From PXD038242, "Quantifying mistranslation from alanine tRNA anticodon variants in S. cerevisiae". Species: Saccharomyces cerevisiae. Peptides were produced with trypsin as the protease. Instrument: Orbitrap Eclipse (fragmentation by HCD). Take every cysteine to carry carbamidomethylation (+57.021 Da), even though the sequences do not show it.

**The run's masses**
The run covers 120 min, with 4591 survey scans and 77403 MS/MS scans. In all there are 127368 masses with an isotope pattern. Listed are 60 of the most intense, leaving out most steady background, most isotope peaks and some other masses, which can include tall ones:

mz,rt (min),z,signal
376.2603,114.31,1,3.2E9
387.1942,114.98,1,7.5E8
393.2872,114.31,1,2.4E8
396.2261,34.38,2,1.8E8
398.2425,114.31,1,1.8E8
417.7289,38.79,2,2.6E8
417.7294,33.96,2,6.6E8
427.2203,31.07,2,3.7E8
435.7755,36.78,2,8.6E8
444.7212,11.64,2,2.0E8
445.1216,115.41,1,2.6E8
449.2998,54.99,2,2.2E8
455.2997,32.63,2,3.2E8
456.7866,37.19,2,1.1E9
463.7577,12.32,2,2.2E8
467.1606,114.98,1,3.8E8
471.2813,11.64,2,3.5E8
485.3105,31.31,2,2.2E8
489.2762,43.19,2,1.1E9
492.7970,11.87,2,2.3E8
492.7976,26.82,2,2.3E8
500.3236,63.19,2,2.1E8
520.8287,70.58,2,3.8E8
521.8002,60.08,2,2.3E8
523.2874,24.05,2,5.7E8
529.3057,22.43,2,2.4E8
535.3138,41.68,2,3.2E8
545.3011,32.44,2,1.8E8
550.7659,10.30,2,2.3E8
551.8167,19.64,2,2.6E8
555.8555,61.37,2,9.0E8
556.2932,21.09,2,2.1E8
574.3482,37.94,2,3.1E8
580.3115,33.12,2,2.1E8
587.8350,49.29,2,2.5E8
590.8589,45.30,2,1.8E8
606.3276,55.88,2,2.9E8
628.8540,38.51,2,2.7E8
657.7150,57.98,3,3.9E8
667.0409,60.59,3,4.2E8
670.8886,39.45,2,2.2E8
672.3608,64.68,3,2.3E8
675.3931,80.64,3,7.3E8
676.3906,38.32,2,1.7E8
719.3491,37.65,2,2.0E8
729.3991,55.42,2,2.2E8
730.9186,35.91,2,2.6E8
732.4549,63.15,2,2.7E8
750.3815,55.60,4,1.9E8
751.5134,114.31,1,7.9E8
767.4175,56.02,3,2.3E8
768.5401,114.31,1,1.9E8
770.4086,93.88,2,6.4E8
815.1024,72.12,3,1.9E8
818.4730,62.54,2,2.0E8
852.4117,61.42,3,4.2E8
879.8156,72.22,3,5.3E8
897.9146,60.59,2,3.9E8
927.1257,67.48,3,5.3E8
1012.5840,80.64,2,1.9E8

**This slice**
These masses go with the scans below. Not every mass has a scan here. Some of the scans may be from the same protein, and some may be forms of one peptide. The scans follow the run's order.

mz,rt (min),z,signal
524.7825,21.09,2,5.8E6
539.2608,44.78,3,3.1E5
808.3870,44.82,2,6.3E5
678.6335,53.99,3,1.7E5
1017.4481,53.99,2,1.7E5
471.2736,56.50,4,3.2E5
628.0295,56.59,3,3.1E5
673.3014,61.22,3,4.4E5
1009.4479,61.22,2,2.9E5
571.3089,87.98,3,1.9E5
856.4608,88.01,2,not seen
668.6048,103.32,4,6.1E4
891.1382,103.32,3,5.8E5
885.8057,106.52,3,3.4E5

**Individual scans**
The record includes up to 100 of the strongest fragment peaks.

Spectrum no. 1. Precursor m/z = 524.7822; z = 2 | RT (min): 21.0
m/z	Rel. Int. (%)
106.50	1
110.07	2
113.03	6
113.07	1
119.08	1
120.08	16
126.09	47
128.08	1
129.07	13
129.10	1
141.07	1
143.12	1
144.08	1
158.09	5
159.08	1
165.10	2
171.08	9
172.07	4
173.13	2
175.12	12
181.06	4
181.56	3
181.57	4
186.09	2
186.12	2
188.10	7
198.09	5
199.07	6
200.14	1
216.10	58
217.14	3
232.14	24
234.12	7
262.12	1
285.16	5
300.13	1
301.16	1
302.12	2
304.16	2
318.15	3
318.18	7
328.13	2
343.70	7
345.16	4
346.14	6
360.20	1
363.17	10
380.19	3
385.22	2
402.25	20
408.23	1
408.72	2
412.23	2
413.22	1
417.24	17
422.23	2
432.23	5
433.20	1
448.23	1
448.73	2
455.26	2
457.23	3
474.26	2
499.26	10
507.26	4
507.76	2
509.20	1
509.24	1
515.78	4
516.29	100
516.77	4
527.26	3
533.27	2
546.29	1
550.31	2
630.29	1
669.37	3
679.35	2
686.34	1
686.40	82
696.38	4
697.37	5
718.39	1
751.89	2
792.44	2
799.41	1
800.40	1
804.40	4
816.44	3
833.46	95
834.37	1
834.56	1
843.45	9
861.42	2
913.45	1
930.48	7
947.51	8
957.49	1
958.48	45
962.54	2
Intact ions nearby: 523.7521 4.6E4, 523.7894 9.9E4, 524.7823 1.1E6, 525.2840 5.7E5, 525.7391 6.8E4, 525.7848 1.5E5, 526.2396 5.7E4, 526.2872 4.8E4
Interpretation: TNFK[+42.0106]NK[+42.0106]GR, probable
Assigned peaks: y(4) = 516.29 | y(6) = 833.46 | y(5) = 686.40 | b(2) = 216.10 | Imm-K(ac)-NH3 = 126.09 | y(2) = 232.14 | y(3) = 402.25 | y(6)(2+) = 417.24 | Imm-F = 120.08 | y(1) = 175.12 | b(3) = 363.17 | y(4)-NH3 = 499.26 | y(7) = 947.51 | a(2) = 188.10 | NF-CO internal = 234.12 | y(7)-NH3 = 930.48 | y(5)(2+) = 343.70 | FK[+42.0106] internal = 318.18 | b(2)-NH3 = 199.07 | b(3)-NH3 = 346.14 | K[+42.0106]N internal = 285.16 | NFK[+42.0106] internal = 432.23 | b(2)-H2O = 198.09 | y(1)-NH3 = 158.09 | prec-H2O(2+) = 515.78 | b(3)-H2O = 345.16 | y(5)-NH3 = 669.37 | y(6)-NH3 = 816.44 | K[+42.0106]NK[+42.0106] internal = 455.26 | y(7)(2+) = 474.26 | y(3)-NH3 = 385.22 | y(6)-NH3(2+) = 408.72 | b(4) = 533.27 | Imm-K(ac) = 143.12 | NF internal = 262.12 | b(5)-NH3 = 630.29 | b(6)-H2O = 799.41 | b(6)-NH3 = 800.40

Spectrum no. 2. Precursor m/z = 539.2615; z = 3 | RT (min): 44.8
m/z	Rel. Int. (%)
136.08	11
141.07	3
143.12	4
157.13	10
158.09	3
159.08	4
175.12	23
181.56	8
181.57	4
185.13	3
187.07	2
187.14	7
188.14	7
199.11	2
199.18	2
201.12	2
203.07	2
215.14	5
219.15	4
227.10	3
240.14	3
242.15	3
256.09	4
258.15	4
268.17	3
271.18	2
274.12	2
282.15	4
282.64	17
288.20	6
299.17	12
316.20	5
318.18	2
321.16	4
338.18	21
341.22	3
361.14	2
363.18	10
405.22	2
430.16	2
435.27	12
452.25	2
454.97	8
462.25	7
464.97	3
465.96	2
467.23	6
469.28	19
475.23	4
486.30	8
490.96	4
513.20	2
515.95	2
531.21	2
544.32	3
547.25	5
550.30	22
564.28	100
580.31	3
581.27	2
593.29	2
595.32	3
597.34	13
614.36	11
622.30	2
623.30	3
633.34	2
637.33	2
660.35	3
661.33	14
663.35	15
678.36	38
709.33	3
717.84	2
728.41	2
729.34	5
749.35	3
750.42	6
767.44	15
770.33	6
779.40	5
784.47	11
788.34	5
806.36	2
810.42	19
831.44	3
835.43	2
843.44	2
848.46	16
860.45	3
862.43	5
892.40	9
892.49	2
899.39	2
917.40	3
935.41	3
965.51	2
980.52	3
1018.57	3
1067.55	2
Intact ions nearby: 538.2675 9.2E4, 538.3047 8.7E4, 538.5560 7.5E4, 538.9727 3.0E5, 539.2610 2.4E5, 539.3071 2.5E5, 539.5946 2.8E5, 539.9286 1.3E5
Interpretation: GTDSSTSK[+42.0106]FVPEYR, secure
Assigned peaks: y(4) = 564.28 | y(1) = 175.12 | y(2) = 338.18 | y(6) = 810.42 | y(4)(2+) = 282.64 | y(5) = 663.35 | Imm-Y = 136.08 | y(3) = 467.23 | y(4)-NH3 = 547.25 | b(8)-H2O = 788.34 | b(3)-H2O = 256.09 | y(2)-NH3 = 321.16 | Imm-K(ac) = 143.12 | b(2) = 159.08 | b(9)-H2O = 935.41 | b(2)-H2O = 141.07 | y(1)-NH3 = 158.09 | y(7) = 980.52 | b(5)-H2O = 430.16 | b(8) = 806.36 | b(6)-H2O = 531.21 | SK[+42.0106]F internal = 405.22 | y(8) = 1067.55 | b(4) = 361.14

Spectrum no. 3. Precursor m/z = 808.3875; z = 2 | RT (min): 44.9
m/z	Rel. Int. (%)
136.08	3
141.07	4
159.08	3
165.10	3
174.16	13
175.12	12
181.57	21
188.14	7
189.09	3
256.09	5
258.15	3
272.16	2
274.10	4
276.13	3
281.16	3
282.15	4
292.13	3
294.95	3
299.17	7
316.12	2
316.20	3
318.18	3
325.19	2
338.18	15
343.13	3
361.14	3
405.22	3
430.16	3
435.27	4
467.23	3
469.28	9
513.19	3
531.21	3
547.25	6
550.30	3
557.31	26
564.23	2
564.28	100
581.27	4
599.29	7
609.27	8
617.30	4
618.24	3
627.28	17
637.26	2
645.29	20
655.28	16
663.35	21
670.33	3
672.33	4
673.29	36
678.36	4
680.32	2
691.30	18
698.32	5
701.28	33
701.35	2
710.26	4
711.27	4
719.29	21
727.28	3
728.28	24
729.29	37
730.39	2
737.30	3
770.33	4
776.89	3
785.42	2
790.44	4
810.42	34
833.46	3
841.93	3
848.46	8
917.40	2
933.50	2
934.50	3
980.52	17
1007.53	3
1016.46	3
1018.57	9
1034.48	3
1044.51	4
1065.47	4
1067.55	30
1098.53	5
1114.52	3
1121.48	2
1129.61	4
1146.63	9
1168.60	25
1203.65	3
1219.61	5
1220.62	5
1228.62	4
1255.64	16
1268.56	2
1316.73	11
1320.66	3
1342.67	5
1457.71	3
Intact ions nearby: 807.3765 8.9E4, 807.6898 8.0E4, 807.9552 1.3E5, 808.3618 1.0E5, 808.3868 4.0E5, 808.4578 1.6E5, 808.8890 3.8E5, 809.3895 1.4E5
Same neutral mass as scan 2, at another charge and at about the same time. Shared peaks include that scan's y(1), y(2), y(3), y(4), y(5), y(6), y(7) and y(8).
Interpretation: GTDSSTSK[+42.0106]FVPEYR, secure
Assigned peaks: y(4) = 564.28 | y(6) = 810.42 | y(8) = 1067.55 | y(9) = 1168.60 | y(5) = 663.35 | y(7) = 980.52 | y(10) = 1255.64 | y(2) = 338.18 | y(1) = 175.12 | y(4)-NH3 = 547.25 | y(11) = 1342.67 | b(3)-H2O = 256.09 | b(3) = 274.10 | b(2)-H2O = 141.07 | b(6)-H2O = 531.21 | Imm-Y = 136.08 | y(3) = 467.23 | b(4) = 361.14 | b(10)-H2O = 1034.48 | b(4)-H2O = 343.13 | b(2) = 159.08 | b(7)-H2O = 618.24 | b(5)-H2O = 430.16 | SK[+42.0106]F internal = 405.22

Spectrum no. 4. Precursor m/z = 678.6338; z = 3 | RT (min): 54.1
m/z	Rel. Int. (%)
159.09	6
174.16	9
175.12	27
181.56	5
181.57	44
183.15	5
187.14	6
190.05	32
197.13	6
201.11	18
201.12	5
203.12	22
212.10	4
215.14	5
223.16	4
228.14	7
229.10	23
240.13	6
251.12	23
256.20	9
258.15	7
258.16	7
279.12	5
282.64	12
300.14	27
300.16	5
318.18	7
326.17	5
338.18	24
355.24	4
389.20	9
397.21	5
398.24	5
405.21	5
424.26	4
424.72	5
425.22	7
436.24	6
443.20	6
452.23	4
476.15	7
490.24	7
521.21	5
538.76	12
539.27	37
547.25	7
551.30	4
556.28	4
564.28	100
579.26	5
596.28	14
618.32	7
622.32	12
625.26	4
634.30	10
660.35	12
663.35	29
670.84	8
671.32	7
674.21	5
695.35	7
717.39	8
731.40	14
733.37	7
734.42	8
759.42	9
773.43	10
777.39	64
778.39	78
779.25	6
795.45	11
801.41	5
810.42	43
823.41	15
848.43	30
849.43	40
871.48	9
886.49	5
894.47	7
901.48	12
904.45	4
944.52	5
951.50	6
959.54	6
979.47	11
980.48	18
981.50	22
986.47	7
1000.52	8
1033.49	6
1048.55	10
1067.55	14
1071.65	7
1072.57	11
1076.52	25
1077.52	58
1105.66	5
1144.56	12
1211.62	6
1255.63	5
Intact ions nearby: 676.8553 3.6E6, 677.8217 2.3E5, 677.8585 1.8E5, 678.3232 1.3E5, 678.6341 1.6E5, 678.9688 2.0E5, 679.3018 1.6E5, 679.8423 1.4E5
Compared with scan 2, this peptide measures about 418.12 Da heavier. Recurring here: that scan's y(1), y(2), y(4), y(4)(2+), y(5), y(6) and y(8). Moved by the same mass: scan 2's b(4) to 779.25 (b(7) here).
Interpretation: [+42.0106]-M[+15.9949]DNGTDSSTSK[+42.0106]FVPEYR, secure
Assigned peaks: y(4) = 564.28 | y(6) = 810.42 | b(1) = 190.05 | y(5) = 663.35 | y(1) = 175.12 | y(2) = 338.18 | y(8) = 1067.55 | y(4)(2+) = 282.64 | y(4)-NH3 = 547.25 | b(4) = 476.15 | b(7) = 779.25 | VPE internal = 326.17 | b(6)-H2O = 674.21 | SK[+42.0106]F internal = 405.21 | y(10) = 1255.63

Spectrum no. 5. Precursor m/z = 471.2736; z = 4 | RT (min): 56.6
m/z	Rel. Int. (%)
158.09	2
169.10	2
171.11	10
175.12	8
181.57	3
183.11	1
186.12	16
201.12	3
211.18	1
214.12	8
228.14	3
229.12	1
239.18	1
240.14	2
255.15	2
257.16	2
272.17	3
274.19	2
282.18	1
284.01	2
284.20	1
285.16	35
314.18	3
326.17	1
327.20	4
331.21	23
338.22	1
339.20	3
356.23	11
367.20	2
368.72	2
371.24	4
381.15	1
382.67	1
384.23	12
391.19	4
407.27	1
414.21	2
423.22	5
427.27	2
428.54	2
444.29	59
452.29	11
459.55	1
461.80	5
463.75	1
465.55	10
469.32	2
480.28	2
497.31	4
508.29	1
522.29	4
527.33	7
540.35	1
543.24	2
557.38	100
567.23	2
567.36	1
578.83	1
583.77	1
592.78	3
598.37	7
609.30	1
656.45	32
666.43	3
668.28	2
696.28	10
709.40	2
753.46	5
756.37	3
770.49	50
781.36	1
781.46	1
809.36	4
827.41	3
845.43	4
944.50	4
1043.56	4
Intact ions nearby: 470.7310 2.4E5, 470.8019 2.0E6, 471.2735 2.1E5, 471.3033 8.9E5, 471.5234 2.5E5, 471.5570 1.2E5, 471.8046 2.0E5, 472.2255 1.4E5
Interpretation: EHRPPIDVVIQAGVVPR, probable
Assigned peaks: y(3)(2+) = 186.12 | y(1) = 175.12 | y(5) = 527.33 | y(6) = 598.37 | b(9)(2+) = 522.29 | b(9) = 1043.56 | b(8) = 944.50 | y(3) = 371.24 | b(7) = 845.43 | b(7)-H2O = 827.41 | y(2) = 272.17 | b(7)-H2O(2+) = 414.21 | y(7)-NH3 = 709.40 | y(1)-NH3 = 158.09 | y(2)-NH3 = 255.15 | b(10)(2+) = 578.83 | b(8)-H2O(2+) = 463.75

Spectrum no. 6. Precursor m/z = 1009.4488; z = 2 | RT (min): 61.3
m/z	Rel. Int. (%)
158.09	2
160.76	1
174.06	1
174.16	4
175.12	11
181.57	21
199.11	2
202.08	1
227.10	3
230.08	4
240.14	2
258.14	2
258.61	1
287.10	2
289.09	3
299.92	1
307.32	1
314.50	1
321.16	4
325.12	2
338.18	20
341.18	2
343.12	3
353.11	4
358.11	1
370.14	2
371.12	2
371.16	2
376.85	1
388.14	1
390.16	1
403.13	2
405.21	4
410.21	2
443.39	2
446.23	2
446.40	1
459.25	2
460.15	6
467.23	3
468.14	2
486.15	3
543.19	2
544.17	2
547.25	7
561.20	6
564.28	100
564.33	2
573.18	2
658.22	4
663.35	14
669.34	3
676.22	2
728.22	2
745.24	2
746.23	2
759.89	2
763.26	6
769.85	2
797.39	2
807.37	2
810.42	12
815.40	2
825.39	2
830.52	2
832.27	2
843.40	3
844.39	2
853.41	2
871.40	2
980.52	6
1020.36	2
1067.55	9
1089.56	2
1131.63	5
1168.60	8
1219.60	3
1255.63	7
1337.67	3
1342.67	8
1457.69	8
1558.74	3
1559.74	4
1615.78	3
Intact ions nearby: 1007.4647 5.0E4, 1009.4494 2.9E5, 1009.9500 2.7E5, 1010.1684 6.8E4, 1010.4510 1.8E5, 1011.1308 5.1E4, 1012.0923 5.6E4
Relative to scan 4, the neutral mass is about 16.00 Da lighter. Recurring here: scan 4's y(1), y(2), y(4), y(5), y(6), y(8) and y(10). Moved by the same mass: scan 4's b(1) to 174.06, b(4) to 460.15, b(7) to 763.26.
Interpretation: [+42.0106]-MDNGTDSSTSK[+42.0106]FVPEYR, secure
Assigned peaks: y(4) = 564.28 | y(2) = 338.18 | y(5) = 663.35 | y(6) = 810.42 | y(1) = 175.12 | y(8) = 1067.55 | y(11) = 1342.67 | y(9) = 1168.60 | y(12) = 1457.69 | y(4)-NH3 = 547.25 | y(10) = 1255.63 | y(7) = 980.52 | b(4) = 460.15 | b(7) = 763.26 | b(5) = 561.20 | y(2)-NH3 = 321.16 | DN internal = 230.08 | b(6)-H2O = 658.22 | SK[+42.0106]F internal = 405.21 | y(13) 13C = 1559.74 | PE internal = 227.10 | b(2) = 289.09 | y(14) = 1615.78 | y(13) = 1558.74 | y(3) = 467.23 | b(7)-H2O = 745.24 | y(1)-NH3 = 158.09 | b(5)-NH3 = 544.17 | DNG internal = 287.10 | b(8)-H2O = 832.27 | SK[+42.0106] internal = 258.14 | b(6) = 676.22 | b(10)-H2O = 1020.36 | STSK[+42.0106] internal = 446.23 | b(7)-NH3 = 746.23 | PE-CO internal = 199.11 | b(5)-H2O = 543.19 | SK[+42.0106]-H2O internal = 240.14 | b(3) = 403.13 | DNGT internal = 388.14 | PEY internal = 390.16 | DN-CO internal = 202.08 | b(1) = 174.06

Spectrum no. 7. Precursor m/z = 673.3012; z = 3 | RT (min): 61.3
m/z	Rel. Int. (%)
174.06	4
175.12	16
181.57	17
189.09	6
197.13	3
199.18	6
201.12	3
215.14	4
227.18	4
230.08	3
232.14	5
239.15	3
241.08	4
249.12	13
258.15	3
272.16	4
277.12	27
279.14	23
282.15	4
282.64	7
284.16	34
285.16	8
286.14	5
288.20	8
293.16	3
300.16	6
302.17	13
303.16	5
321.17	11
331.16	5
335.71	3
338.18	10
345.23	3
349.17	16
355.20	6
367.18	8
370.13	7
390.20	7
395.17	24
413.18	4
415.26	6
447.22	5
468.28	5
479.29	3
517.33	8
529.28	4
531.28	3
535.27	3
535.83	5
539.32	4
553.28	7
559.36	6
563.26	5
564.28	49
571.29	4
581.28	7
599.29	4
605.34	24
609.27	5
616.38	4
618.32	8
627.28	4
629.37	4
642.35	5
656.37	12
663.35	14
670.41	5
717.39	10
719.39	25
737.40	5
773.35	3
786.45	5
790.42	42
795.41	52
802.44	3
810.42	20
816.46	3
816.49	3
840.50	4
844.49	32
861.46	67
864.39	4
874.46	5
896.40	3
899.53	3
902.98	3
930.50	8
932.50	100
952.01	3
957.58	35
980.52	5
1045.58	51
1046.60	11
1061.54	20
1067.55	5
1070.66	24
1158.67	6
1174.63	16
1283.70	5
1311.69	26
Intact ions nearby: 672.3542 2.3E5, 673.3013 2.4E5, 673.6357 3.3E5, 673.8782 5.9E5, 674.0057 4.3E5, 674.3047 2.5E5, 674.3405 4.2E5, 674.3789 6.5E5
Same neutral mass as scan 6, in a different charge state and at about the same time. Recurring here: scan 6's b(1), y(1), y(2), y(4), y(5), y(6), y(7) and y(8).
Interpretation: [+42.0106]-MDNGTDSSTSK[+42.0106]FVPEYR, probable
Assigned peaks: y(4) = 564.28 | y(6) = 810.42 | y(1) = 175.12 | y(5) = 663.35 | y(2) = 338.18 | y(4)(2+) = 282.64 | y(8) = 1067.55 | y(7) = 980.52 | b(1) = 174.06
Another precursor seems to contribute: TSILAAANPLYGR, 2+, precursor 673.88. Ions: b(2) = 189.09 | y(2) = 232.14 | b(3) = 302.17 | b(4) = 415.26 | y(5) = 605.34 | y(6) = 719.39 | y(7) = 790.42 | y(8) = 861.46 | y(9) = 932.50 | y(10) = 1045.58 | y(11) = 1158.67

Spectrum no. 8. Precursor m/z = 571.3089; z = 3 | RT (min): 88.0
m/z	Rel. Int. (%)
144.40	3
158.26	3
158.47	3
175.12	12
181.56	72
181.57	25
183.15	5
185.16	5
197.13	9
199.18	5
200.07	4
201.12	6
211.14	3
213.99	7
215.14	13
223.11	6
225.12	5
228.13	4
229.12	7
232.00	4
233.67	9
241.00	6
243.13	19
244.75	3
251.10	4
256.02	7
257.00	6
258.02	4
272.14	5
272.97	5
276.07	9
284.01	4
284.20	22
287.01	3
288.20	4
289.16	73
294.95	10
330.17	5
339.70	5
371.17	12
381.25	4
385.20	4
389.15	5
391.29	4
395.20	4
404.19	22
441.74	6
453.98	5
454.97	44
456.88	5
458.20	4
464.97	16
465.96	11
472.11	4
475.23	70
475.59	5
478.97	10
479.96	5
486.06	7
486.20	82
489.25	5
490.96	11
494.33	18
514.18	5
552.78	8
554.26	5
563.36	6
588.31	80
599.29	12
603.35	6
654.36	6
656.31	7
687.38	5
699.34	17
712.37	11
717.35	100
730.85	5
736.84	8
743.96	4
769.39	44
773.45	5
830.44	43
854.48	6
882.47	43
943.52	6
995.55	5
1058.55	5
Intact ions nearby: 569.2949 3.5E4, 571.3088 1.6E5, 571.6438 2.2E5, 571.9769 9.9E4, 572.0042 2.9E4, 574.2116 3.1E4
Interpretation: IK[+42.0106]PLCDLLEIADNR, favoured; or [+42.0106]-IKPLCDLLEIADNR, outside chance
The peaks do not settle the modification site.
Assigned peaks (first sequence): y(6) = 717.35 | PLCD internal = 486.20 | y(5) = 588.31 | y(2) = 289.16 | y(4) = 475.23 | b(6) = 769.39 | y(7) = 830.44 | b(7) = 882.47 | b(2) = 284.20 | y(3) = 404.19 | LE internal = 243.13 | b(4) = 494.33 | y(6)-H2O = 699.34 | LE-CO internal = 215.14 | PLC internal = 371.17 | PLCDL internal = 599.29 | y(1) = 175.12 | PLCDLL internal = 712.37 | CD internal = 276.07 | DL internal = 229.12 | b(5) = 654.36 | b(7)(2+) = 441.74 | DL-CO internal = 201.12 | a(7) = 854.48 | y(8) = 943.52 | LCD internal = 389.15 | y(9) = 1058.55 | y(2)-NH3 = 272.14 | LE-H2O internal = 225.12 | b(8) = 995.55 | PL-CO internal = 183.15 | y(4)-NH3 = 458.20 | b(3) = 381.25 | b(6)(2+) = 385.20 | PL internal = 211.14

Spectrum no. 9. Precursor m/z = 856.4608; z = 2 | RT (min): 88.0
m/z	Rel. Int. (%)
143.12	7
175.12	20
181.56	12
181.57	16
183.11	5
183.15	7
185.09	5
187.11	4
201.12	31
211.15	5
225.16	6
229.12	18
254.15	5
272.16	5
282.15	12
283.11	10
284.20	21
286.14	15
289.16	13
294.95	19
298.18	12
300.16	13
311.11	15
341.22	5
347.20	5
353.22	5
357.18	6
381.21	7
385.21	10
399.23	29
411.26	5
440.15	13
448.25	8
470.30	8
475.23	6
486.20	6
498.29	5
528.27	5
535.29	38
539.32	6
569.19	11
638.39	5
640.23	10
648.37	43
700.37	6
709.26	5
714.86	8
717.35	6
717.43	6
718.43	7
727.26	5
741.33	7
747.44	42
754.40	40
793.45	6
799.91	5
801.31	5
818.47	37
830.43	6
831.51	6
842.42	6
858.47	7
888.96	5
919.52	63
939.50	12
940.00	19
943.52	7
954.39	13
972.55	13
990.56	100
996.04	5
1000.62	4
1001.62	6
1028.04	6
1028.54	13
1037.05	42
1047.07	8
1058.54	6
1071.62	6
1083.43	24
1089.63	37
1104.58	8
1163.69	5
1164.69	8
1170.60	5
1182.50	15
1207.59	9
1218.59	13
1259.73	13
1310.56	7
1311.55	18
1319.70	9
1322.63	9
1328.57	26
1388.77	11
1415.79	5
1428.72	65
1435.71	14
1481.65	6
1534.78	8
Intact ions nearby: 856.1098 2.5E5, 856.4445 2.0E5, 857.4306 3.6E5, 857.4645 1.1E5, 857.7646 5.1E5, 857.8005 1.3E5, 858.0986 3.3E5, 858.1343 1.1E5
Interpretation: IK[+42.0106]PLCDLLEIADNR, probable
Assigned peaks: y(12) = 1428.72 | b(2) = 284.20 | y(1) = 175.12 | y(10) = 1218.59 | y(2) = 289.16 | y(12)(2+) = 714.86 | Imm-K(ac) = 143.12 | y(8) = 943.52 | y(9) = 1058.54 | y(7) = 830.43 | y(4) = 475.23 | y(6) = 717.35 | y(13)(2+) = 799.91

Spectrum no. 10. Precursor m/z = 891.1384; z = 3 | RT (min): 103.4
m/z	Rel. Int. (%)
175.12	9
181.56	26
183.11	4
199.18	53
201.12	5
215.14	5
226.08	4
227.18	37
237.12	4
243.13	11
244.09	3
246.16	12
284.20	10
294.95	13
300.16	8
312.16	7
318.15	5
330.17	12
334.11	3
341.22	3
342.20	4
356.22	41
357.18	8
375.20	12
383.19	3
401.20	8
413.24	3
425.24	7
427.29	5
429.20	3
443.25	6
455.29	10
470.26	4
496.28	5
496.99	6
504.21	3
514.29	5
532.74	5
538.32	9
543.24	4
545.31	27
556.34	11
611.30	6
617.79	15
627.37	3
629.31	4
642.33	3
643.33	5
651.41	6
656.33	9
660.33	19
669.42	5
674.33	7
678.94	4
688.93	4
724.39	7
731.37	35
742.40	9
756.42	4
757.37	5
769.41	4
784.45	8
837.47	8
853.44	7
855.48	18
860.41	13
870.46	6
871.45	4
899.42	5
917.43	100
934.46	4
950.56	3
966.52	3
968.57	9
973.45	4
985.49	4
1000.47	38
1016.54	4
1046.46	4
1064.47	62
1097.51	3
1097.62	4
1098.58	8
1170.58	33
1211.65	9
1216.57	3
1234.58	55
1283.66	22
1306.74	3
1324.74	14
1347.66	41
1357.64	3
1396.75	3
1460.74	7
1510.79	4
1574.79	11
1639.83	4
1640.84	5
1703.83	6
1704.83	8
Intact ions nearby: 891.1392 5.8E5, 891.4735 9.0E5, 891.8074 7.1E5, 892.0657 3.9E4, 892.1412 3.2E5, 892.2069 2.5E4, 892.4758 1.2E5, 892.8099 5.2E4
Interpretation: IIEVTLDALENILK[+42.0106]M[+15.9949]GEADK[+42.0106]EAR, probable
Assigned peaks: y(8) = 917.43 | y(9) = 1064.47 | y(10) = 1234.58 | a(2) = 199.18 | y(11) = 1347.66 | b(3) = 356.22 | y(9)-CH4SO = 1000.47 | b(2) = 227.18 | y(6) = 731.37 | y(10)-CH4SO = 1170.58 | y(4) = 545.31 | y(11)-CH4SO = 1283.66 | y(5) = 660.33 | b(8) = 855.48 | y(10)(2+) = 617.79 | b(12) = 1324.74 | y(7) = 860.41 | EVT internal = 330.17 | y(3) = 375.20 | y(2) = 246.16 | b(5) = 556.34 | y(13) = 1574.79 | IE internal = 243.13 | b(4) = 455.29 | LK[+42.0106] internal = 284.20 | b(9) = 968.57 | b(11) = 1211.65 | b(5)-H2O = 538.32 | y(1) = 175.12 | LEN internal = 357.18 | b(7) = 784.45 | K[+42.0106]E internal = 300.16 | b(8)-H2O = 837.47 | y(14) 13C = 1704.83 | TLDA internal = 401.20 | EVT-H2O internal = 312.16 | y(22)(3+) = 853.44 | y(12) = 1460.74 | y(11)(2+) = 674.33 | IEVT internal = 443.25 | y(14) = 1703.83 | b(6)-H2O = 651.41 | b(6) = 669.42 | TL internal = 215.14 | y(14)-CH4SO 13C = 1640.84 | K[+42.0106]M[+15.9949] internal = 318.15 | VT internal = 201.12 | y(8)-H2O = 899.42 | y(9)(2+) = 532.74 | a(4) = 427.29 | y(13)-CH4SO = 1510.79 | IEV internal = 342.20 | b(10) = 1097.62 | VT-H2O internal = 183.11 | LENI internal = 470.26 | y(9)-H2O = 1046.46 | y(14)-CH4SO = 1639.83 | EN-H2O internal = 226.08 | M[+15.9949]GE internal = 334.11 | EN internal = 244.09 | y(11)-CH4SO(2+) = 642.33 | y(10)-H2O = 1216.57 | b(9)-H2O = 950.56 | DALE internal = 429.20 | y(12)-CH4SO = 1396.75 | K[+42.0106]M[+15.9949]GE internal = 504.21 | LDAL internal = 413.24 | NIL internal = 341.22

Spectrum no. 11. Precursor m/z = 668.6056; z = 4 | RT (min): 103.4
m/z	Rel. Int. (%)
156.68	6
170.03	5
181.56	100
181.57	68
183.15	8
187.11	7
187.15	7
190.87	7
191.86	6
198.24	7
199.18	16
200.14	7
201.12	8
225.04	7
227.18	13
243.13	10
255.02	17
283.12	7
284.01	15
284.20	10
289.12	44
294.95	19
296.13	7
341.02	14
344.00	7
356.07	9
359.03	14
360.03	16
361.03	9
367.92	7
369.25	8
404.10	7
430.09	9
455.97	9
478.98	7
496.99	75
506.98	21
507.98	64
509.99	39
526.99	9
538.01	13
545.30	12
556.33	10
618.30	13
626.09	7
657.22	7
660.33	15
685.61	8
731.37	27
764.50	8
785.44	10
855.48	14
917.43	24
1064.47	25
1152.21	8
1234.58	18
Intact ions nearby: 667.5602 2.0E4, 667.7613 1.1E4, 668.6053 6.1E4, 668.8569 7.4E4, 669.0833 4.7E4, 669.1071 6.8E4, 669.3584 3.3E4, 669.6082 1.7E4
Interpretation: IIEVTLDALENILK[+42.0106]M[+15.9949]GEADK[+42.0106]EAR, uncertain
Assigned peaks: y(6) = 731.37 | y(9) = 1064.47 | y(8) = 917.43 | y(10) = 1234.58 | a(2) = 199.18 | y(5) = 660.33 | b(8) = 855.48 | b(2) = 227.18 | y(4) = 545.30 | b(5) = 556.33

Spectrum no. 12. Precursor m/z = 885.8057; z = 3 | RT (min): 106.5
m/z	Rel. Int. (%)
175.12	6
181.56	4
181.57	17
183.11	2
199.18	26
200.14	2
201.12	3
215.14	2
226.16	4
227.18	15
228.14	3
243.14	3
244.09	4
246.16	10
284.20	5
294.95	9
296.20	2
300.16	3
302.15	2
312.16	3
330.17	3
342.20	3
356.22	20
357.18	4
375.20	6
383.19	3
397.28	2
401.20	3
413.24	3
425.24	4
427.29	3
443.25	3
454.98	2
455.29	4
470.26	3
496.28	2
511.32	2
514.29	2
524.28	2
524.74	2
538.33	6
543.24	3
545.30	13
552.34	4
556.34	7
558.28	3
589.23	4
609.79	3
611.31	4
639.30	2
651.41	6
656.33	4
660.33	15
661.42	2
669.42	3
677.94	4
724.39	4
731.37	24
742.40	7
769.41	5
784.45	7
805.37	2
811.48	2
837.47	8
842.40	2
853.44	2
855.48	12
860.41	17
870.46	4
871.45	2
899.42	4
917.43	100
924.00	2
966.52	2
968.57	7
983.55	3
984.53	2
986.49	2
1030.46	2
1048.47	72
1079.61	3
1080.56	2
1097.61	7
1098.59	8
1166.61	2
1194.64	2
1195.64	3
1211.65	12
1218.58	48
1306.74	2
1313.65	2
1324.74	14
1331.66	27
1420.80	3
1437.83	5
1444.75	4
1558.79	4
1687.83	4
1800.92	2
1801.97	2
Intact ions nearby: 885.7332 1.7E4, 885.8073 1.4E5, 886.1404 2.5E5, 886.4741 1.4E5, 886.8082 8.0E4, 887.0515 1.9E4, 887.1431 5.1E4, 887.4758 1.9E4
Compared with scan 10, this peptide measures about 16.00 Da lighter. Recurring here: scan 10's y(1), y(2), y(3), y(4), y(5), y(6), y(7) and y(8). Moved by the same mass, divided by the ion's charge: that scan's y(9) to 1048.47, y(9)(2+) to 524.74, y(10) to 1218.58, y(10)(2+) to 609.79, y(11) to 1331.66.
Interpretation: IIEVTLDALENILK[+42.0106]MGEADK[+42.0106]EAR, probable
Assigned peaks: y(8) = 917.43 | y(9) = 1048.47 | y(10) = 1218.58 | y(11) = 1331.66 | a(2) = 199.18 | y(6) = 731.37 | b(3) = 356.22 | y(7) = 860.41 | b(2) = 227.18 | y(5) = 660.33 | b(12) = 1324.74 | y(4) = 545.30 | b(8) = 855.48 | b(11) = 1211.65 | y(2) = 246.16 | b(8)-H2O = 837.47 | b(5) = 556.34 | b(7) = 784.45 | b(10) = 1097.61 | b(9) = 968.57 | b(6)-H2O = 651.41 | y(1) = 175.12 | y(3) = 375.20 | b(5)-H2O = 538.33 | LK[+42.0106] internal = 284.20 | b(13) = 1437.83 | b(4) = 455.29 | LEN internal = 357.18 | y(8)-H2O = 899.42 | y(13) = 1558.79 | y(12) = 1444.75 | EN internal = 244.09 | y(14) = 1687.83 | K[+42.0106]E internal = 300.16 | b(13)-NH3 = 1420.80 | NI internal = 228.14 | LDAL internal = 413.24 | IEVT internal = 443.25 | b(10)-H2O = 1079.61 | EVT-H2O internal = 312.16 | EVT internal = 330.17 | LENI internal = 470.26 | IE internal = 243.14 | y(10)(2+) = 609.79 | TLDA internal = 401.20 | IEV internal = 342.20 | a(4) = 427.29 | b(6) = 669.42 | VT internal = 201.12 | NILK[+42.0106] internal = 511.32 | y(15) = 1800.92 | y(9)(2+) = 524.74 | y(9)-H2O = 1030.46 | K[+42.0106]M internal = 302.15 | y(11)-H2O = 1313.65 | NI-CO internal = 200.14 | TL internal = 215.14 | y(7)-H2O = 842.40 | VT-H2O internal = 183.11 | ILK[+42.0106] internal = 397.28

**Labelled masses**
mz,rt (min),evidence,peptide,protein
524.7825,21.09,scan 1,TNFK[+42.0106]NK[+42.0106]GR,SRP1
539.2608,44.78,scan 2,GTDSSTSK[+42.0106]FVPEYR,SRP1
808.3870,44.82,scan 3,GTDSSTSK[+42.0106]FVPEYR,SRP1
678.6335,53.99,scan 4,[+42.0106]-M[+15.9949]DNGTDSSTSK[+42.0106]FVPEYR,SRP1
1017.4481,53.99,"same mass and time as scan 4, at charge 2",[+42.0106]-M[+15.9949]DNGTDSSTSK[+42.0106]FVPEYR,SRP1
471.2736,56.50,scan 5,EHRPPIDVVIQAGVVPR,SRP1
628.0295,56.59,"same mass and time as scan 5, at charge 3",EHRPPIDVVIQAGVVPR,SRP1
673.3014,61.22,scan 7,[+42.0106]-MDNGTDSSTSK[+42.0106]FVPEYR,SRP1
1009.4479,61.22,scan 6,[+42.0106]-MDNGTDSSTSK[+42.0106]FVPEYR,SRP1
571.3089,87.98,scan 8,IK[+42.0106]PLCDLLEIADNR (site uncertain),SRP1
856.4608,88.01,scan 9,IK[+42.0106]PLCDLLEIADNR,SRP1
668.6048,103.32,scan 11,IIEVTLDALENILK[+42.0106]M[+15.9949]GEADK[+42.0106]EAR (only a guess),"SRP1, if the peptide is right"
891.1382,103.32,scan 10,IIEVTLDALENILK[+42.0106]M[+15.9949]GEADK[+42.0106]EAR,SRP1
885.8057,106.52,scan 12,IIEVTLDALENILK[+42.0106]MGEADK[+42.0106]EAR,SRP1

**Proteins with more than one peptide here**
- Scans 1, 2, 3, 4, 5, 6, 7, 8, 9, 10 and 12: 6 peptides of Importin subunit alpha (SRP1, Q02821). These scans cover residues 1-17, 19-26, 118-134 and 430-466 of its 542 residues. Scan 11 may belong here too.